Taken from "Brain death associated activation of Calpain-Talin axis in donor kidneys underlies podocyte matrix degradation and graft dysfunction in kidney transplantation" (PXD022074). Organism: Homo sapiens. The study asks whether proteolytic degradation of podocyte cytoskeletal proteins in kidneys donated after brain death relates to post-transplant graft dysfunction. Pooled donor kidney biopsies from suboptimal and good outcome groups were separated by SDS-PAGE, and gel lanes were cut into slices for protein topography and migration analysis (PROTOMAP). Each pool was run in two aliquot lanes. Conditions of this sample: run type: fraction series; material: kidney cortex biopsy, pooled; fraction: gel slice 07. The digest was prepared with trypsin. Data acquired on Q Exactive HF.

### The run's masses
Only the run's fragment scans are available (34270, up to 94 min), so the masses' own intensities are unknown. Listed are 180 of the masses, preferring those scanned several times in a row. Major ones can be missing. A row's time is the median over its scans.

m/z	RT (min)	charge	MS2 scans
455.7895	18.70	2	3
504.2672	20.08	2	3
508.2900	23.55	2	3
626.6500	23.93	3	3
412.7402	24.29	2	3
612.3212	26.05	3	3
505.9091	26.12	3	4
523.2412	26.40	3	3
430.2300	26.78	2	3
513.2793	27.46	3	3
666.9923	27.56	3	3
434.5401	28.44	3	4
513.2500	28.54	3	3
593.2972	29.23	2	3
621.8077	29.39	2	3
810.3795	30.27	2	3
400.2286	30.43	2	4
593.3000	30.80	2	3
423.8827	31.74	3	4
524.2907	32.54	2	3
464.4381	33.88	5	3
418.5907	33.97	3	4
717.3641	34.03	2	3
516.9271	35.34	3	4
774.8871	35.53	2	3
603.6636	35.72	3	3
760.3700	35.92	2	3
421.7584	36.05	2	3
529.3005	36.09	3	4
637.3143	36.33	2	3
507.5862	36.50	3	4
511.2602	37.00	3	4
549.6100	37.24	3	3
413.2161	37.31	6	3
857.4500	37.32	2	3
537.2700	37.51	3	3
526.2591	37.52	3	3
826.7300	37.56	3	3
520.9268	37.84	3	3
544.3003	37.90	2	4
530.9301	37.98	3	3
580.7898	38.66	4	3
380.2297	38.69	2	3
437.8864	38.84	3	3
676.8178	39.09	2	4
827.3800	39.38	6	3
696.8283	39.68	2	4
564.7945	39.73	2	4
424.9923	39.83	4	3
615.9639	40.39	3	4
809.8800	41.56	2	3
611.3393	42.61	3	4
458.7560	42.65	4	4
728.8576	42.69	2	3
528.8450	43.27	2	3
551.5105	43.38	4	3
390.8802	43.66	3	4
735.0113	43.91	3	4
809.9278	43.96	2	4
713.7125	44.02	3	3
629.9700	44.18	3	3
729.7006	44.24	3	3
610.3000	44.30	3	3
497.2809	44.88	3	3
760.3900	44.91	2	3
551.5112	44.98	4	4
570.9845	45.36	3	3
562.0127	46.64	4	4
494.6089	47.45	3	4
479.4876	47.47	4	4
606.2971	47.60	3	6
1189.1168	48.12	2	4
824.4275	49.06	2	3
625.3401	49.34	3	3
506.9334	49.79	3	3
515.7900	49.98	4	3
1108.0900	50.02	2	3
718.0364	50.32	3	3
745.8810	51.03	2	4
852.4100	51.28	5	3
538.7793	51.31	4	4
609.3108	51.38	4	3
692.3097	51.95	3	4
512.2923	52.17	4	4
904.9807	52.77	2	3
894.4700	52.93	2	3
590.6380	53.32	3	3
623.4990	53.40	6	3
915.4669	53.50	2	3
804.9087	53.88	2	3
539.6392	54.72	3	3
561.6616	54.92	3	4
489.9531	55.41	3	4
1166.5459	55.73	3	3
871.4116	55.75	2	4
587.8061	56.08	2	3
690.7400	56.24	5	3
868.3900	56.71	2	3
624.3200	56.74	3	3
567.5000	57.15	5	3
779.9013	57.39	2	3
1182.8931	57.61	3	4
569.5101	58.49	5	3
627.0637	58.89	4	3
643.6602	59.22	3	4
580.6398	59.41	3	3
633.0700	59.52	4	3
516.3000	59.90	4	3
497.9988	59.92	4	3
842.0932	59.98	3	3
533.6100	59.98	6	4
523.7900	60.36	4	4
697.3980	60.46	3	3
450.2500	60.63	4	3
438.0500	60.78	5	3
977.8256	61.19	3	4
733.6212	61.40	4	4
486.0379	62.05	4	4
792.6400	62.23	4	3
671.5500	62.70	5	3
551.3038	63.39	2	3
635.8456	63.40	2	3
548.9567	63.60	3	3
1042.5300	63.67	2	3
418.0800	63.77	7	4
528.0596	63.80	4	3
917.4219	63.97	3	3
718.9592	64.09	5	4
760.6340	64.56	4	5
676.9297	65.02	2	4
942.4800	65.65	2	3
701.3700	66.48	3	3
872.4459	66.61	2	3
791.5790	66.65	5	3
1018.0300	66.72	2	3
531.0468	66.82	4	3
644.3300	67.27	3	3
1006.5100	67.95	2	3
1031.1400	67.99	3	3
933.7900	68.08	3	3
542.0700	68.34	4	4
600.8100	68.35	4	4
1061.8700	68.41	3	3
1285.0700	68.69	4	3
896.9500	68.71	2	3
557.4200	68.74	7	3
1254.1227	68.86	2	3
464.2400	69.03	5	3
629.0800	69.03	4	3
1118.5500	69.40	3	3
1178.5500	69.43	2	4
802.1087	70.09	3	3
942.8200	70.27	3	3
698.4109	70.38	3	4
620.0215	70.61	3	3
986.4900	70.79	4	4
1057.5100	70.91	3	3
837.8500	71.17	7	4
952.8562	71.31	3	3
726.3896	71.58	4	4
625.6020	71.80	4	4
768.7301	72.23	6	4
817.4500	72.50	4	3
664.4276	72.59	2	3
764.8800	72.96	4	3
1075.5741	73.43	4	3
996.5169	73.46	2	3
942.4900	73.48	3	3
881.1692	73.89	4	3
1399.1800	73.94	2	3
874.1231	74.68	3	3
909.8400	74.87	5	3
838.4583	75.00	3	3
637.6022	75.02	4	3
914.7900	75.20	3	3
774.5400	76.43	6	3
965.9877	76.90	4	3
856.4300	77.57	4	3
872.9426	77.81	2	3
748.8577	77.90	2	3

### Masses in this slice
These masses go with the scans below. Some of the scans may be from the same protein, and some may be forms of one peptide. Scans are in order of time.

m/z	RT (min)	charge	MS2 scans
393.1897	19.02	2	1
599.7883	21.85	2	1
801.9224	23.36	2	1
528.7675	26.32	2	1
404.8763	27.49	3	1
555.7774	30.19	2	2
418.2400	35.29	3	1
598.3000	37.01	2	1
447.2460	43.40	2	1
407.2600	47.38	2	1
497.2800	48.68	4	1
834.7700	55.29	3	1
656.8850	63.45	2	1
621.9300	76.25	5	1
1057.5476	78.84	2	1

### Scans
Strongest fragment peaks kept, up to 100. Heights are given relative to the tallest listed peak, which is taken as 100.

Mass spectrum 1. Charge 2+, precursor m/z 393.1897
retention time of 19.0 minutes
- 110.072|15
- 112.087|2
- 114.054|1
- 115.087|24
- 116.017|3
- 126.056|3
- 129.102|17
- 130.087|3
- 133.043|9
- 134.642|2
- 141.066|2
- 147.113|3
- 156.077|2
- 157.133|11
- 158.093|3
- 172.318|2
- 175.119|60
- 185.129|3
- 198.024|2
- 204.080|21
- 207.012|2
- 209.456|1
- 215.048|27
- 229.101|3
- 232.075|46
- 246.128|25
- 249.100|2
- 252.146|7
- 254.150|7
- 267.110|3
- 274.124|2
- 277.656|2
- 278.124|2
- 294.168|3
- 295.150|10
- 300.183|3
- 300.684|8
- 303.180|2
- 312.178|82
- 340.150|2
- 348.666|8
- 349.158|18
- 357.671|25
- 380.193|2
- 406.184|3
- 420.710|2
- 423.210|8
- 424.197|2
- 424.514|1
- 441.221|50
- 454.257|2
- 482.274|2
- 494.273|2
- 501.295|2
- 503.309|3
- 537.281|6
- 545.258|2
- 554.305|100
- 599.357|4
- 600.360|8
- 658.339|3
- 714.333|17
ID: MAAAEHR, 0.55 / AMAAEHR, 0.20
Explained peaks (top candidate):
110.07,imm(H)
112.09,imm(R-NH3)
158.09,y1-NH3+
175.12,y1+
246.13,a3+
274.12,b3+
294.17,y2-H2O+
295.15,y2-NH3+
312.18,y2+
423.21,y3-H2O+
424.20,y3-NH3+
441.22,y3+

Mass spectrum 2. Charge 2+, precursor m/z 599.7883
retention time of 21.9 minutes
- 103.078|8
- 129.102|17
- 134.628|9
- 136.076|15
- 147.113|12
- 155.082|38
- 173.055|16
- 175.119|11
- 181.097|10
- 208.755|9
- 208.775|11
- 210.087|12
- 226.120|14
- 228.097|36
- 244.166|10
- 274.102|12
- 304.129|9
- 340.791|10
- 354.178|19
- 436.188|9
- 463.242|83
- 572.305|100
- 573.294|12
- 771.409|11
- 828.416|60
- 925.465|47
ID: DGTPGAQPSSGPK, 0.99
Explained peaks:
129.10,y1-H2O+
147.11,y1+
155.08,int PG
173.06,b2+
226.12,int QP
244.17,y2+
274.10,b3+
354.18,int PGAQ
463.24,y10++
572.31,y6+
771.41,y8+
828.42,y9+
925.47,y10+

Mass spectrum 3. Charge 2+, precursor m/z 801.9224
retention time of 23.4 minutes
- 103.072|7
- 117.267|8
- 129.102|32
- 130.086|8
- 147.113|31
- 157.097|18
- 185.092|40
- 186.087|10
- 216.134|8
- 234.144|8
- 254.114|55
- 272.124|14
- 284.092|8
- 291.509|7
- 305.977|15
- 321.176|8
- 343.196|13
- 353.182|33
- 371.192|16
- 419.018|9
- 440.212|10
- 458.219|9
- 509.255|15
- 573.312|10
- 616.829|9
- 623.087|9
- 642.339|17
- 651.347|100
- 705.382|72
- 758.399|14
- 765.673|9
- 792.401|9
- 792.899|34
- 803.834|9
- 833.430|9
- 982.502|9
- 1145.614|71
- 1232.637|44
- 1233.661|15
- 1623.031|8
ID: SPSVSPSKQPVSTSSK, 0.99
Explained peaks:
129.10,y1-H2O+
130.09,y1-NH3+
147.11,y1+
157.10,a2+
185.09,b2+
216.13,y2-H2O+
234.14,y2+
254.11,b3-H2O+
272.12,b3+
321.18,y3+
343.20,a4+
353.18,b4-H2O+
371.19,b4+
440.21,b5-H2O+
458.22,b5+
509.26,y5+
573.31,y11++
616.83,y12++
705.38,y7+
758.40,y15++
833.43,y8+
1145.61,y11+
1232.64,y12+

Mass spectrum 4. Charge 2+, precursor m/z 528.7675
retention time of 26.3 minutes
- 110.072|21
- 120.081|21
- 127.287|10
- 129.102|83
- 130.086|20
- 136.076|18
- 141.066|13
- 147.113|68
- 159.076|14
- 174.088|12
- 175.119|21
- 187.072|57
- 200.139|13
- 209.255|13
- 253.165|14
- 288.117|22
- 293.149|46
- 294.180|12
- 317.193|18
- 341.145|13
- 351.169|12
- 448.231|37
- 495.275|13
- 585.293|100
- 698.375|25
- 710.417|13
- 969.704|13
ID: GETALHMAAR, 0.99
Explained peaks:
110.07,imm(H)
159.08,a2+
175.12,y1+
187.07,b2+
288.12,b3+
293.15,y5++
317.19,y3+
341.15,b4-H2O+
448.23,y4+
585.29,y5+
698.38,y6+

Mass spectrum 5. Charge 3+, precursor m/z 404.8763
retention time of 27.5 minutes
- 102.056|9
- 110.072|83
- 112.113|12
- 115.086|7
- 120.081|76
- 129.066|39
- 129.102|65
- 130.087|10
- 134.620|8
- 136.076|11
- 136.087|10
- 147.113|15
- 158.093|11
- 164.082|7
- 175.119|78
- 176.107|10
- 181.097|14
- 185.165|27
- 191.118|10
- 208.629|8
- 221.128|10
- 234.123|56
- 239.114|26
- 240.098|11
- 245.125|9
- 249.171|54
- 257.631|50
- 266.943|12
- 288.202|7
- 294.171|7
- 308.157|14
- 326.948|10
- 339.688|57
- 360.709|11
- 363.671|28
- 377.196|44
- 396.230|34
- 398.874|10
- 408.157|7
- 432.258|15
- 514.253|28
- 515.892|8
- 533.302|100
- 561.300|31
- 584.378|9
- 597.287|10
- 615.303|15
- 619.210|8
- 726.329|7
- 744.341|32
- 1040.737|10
ID: QQLVETHMAR, 0.99
Explained peaks:
102.06,imm(E)
110.07,imm(H)
158.09,y1-NH3+
175.12,y1+
239.11,b2-H2O+
240.10,b2-NH3+
257.63,y4++
308.16,y5++
363.67,y6-H2O++
377.20,y3+
398.87,p-H2O+++
514.25,y4+
597.29,y5-H2O+
615.30,y5+
726.33,y6-H2O+
744.34,y6+

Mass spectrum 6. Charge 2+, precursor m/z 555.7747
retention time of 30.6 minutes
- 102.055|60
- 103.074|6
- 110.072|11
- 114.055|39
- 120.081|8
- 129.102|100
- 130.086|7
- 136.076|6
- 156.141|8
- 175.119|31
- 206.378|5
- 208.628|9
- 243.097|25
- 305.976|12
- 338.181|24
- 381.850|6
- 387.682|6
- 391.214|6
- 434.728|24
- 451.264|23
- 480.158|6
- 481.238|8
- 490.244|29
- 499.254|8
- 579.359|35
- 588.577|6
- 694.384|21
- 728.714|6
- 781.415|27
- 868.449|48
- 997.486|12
ID: [+42.0106]-AESSDKLYR, 0.99
Explained peaks:
102.06,imm(E)
114.06,b1+
136.08,imm(Y)
175.12,y1+
243.10,b2+
338.18,y2+
391.21,y6++
434.73,y7++
451.26,y3+
490.24,y8-H2O++
499.25,y8++
579.36,y4+
694.38,y5+
781.42,y6+
868.45,y7+
997.49,y8+

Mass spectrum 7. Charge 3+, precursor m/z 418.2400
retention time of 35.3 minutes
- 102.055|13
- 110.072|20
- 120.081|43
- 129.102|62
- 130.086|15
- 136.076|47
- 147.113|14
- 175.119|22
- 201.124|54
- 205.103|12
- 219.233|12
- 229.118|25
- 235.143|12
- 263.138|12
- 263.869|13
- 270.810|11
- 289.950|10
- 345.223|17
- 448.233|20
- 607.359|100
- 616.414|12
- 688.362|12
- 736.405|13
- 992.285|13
ID: no confident match

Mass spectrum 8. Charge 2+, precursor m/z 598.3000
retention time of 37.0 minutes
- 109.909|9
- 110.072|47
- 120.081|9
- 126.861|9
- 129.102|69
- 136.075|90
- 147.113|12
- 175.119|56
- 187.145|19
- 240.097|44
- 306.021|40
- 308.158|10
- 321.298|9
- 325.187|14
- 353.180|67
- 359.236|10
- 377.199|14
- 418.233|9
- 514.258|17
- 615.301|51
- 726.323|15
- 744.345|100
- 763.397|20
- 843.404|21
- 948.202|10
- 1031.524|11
Against scan 5, this peptide measures about 17.02 Da lighter. Shared peaks include scan 5's y1+, y3+, y4+, y5+, y5++ and y6+.
ID: [-17.0265]-QQLVETHMAR, 0.99
Explained peaks:
110.07,imm(H)
175.12,y1+
240.10,b2+
308.16,y5++
325.19,a3+
353.18,b3+
377.20,y3+
514.26,y4+
615.30,y5+
726.32,y6-H2O+
744.35,y6+
843.40,y7+

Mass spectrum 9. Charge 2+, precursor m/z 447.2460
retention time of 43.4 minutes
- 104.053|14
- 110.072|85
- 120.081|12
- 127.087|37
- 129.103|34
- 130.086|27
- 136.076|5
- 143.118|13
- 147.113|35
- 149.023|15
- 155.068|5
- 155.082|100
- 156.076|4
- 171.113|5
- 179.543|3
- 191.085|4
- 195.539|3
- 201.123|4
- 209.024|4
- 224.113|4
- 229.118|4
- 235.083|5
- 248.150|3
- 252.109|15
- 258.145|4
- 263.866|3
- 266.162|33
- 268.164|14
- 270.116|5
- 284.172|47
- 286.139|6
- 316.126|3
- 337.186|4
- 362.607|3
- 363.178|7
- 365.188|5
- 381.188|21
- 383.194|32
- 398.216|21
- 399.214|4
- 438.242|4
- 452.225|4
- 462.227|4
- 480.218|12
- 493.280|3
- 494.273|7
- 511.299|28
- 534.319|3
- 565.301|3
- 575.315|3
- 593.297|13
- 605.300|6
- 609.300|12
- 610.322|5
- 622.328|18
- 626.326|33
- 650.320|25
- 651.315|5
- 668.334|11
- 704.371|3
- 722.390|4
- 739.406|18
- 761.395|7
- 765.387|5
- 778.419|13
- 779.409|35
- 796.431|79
ID: PIGDGLGHK, 0.55 / IPGDGLGHK, 0.20
Explained peaks (top candidate):
110.07,imm(H)
129.10,y1-H2O+
130.09,y1-NH3+
143.12,int IG-CO
147.11,y1+
171.11,int IG
266.16,y2-H2O+
268.16,b3+
284.17,y2+
286.14,int IGD
383.19,b4+
438.24,p-H2O++
494.27,y5-NH3+
511.30,y5+
609.30,y6-NH3+
610.32,b7+
626.33,y6+
778.42,y8-H2O+
779.41,y8-NH3+
796.43,y8+

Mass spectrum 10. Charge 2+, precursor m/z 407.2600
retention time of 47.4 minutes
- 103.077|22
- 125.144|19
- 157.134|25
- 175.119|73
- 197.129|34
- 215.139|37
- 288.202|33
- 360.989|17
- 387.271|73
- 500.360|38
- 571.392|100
ID: ELALVIR, 0.90
Explained peaks:
175.12,y1+
215.14,a2+
288.20,y2+
387.27,y3+
500.36,y4+
571.39,y5+

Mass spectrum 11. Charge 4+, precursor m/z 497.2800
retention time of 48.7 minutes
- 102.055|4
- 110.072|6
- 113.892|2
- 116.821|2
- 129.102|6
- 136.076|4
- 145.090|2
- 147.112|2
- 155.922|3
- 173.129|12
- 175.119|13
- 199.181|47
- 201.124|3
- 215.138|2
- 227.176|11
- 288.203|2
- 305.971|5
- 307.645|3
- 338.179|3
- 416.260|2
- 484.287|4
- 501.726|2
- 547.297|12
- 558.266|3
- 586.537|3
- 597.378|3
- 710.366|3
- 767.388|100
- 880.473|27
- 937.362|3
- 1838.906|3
ID: LLLLYDEDILERDPLR, 0.90
Explained peaks:
102.06,imm(E)
136.08,imm(Y)
175.12,y1+
199.18,a2+
227.18,b2+
288.20,y2+
767.39,y12++
880.47,y14++

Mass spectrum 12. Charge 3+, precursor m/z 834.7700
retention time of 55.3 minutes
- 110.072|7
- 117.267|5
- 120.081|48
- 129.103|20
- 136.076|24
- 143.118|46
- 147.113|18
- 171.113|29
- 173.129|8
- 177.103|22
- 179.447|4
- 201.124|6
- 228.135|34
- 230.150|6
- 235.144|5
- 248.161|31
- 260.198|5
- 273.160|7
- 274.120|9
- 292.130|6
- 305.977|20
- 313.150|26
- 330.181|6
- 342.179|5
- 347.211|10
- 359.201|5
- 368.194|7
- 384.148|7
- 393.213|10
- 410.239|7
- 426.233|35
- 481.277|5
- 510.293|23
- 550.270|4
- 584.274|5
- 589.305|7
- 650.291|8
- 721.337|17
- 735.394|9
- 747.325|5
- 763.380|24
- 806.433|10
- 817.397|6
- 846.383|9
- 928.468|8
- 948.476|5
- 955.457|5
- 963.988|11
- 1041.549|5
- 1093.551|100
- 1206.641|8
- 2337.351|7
ID: unknown

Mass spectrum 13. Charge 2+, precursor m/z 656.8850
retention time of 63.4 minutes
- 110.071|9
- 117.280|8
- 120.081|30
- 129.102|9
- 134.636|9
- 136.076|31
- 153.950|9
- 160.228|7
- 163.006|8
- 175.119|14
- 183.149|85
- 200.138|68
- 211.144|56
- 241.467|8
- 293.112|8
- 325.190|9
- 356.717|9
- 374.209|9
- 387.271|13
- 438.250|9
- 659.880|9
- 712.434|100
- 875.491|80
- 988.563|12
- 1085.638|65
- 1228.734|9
ID: NLPIYPLDIVR, 0.99
Explained peaks:
136.08,imm(Y)
175.12,y1+
183.15,int LP-CO
200.14,a2+
211.14,int LP
325.19,b3+
356.72,y6++
374.21,int PIY
387.27,y3+
438.25,y7++
712.43,y6+
875.49,y7+
988.56,y8+
1085.64,y9+

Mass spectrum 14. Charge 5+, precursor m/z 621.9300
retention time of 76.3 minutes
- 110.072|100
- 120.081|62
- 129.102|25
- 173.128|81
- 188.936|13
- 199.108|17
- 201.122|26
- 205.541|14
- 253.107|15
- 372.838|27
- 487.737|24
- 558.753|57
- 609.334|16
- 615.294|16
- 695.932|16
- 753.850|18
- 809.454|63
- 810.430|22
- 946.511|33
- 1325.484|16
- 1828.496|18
ID: LSPETSLHEAHNLFELLNLHSLFVTSR with an M+1 precursor, 0.45 / LSPETSLHEAHN[+0.9840]LFELLNLHSLFVTSR, 0.05 / LSPETSLHEAHNLFELLN[+0.9840]LHSLFVTSR, 0.05
Explained peaks (top candidate):
110.07,imm(H)
120.08,imm(F)
173.13,a2+
201.12,b2+
609.33,y5+
615.29,b6+
809.45,y7+
946.51,y8+

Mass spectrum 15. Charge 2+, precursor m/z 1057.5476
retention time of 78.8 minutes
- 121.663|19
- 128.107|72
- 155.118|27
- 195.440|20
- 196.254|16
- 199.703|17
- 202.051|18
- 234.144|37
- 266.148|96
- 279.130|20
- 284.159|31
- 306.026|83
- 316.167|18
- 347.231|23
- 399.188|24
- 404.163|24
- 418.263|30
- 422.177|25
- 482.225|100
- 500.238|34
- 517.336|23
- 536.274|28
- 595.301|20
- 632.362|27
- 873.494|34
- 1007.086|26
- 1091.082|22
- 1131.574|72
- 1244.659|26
ID: [+42.0106]-LQDTLEQIEEQLDVALSK, 0.90
Explained peaks:
128.11,a1+
234.14,y2+
266.15,b2-H2O+
284.16,b2+
347.23,y3+
399.19,b3+
418.26,y4+
482.23,b4-H2O+
500.24,b4+
517.34,y5+
595.30,b5-H2O+
632.36,y6+
873.49,y8+
1131.57,y10+
1244.66,y11+

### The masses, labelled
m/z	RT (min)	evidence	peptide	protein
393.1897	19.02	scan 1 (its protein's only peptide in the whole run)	MAAAEHR (uncertain)	NPIPB11 (or a close relative), if the peptide is right (rests on one peptide)
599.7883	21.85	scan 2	DGTPGAQPSSGPK	KANK3
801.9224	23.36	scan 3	SPSVSPSKQPVSTSSK	VPS50
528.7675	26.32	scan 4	GETALHMAAR	ANK3 (or a close relative)
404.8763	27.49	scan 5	QQLVETHMAR	APP
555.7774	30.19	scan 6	[+42.0106]-AESSDKLYR	PARP1
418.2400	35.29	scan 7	unknown	-
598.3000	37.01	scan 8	[-17.0265]-QQLVETHMAR	APP
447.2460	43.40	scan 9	PIGDGLGHK (uncertain)	-
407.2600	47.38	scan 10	ELALVIR	PTPN3 (or a close relative)
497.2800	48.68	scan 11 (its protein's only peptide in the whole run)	LLLLYDEDILERDPLR	GON4L (rests on one peptide)
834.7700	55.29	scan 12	unknown	-
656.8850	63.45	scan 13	NLPIYPLDIVR	PTPN3
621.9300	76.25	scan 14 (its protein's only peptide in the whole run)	LSPETSLHEAHNLFELLNLHSLFVTSR with an M+1 precursor (only a guess)	CLCNKB, if the peptide is right (rests on one peptide)
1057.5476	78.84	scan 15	[+42.0106]-LQDTLEQIEEQLDVALSK	VPS50

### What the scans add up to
- Scans 3 and 15: 2 peptides of Syndetin (VPS50, Q96JG6). These scans cover residues 226-243 and 494-509 of its 964 residues.
- Scans 10 and 13: 2 peptides of Tyrosine-protein phosphatase non-receptor type 3 (PTPN3, P26045). These scans cover residues 589-595 and 865-875 of its 913 residues. 1 of the peptides could also come from a close relative.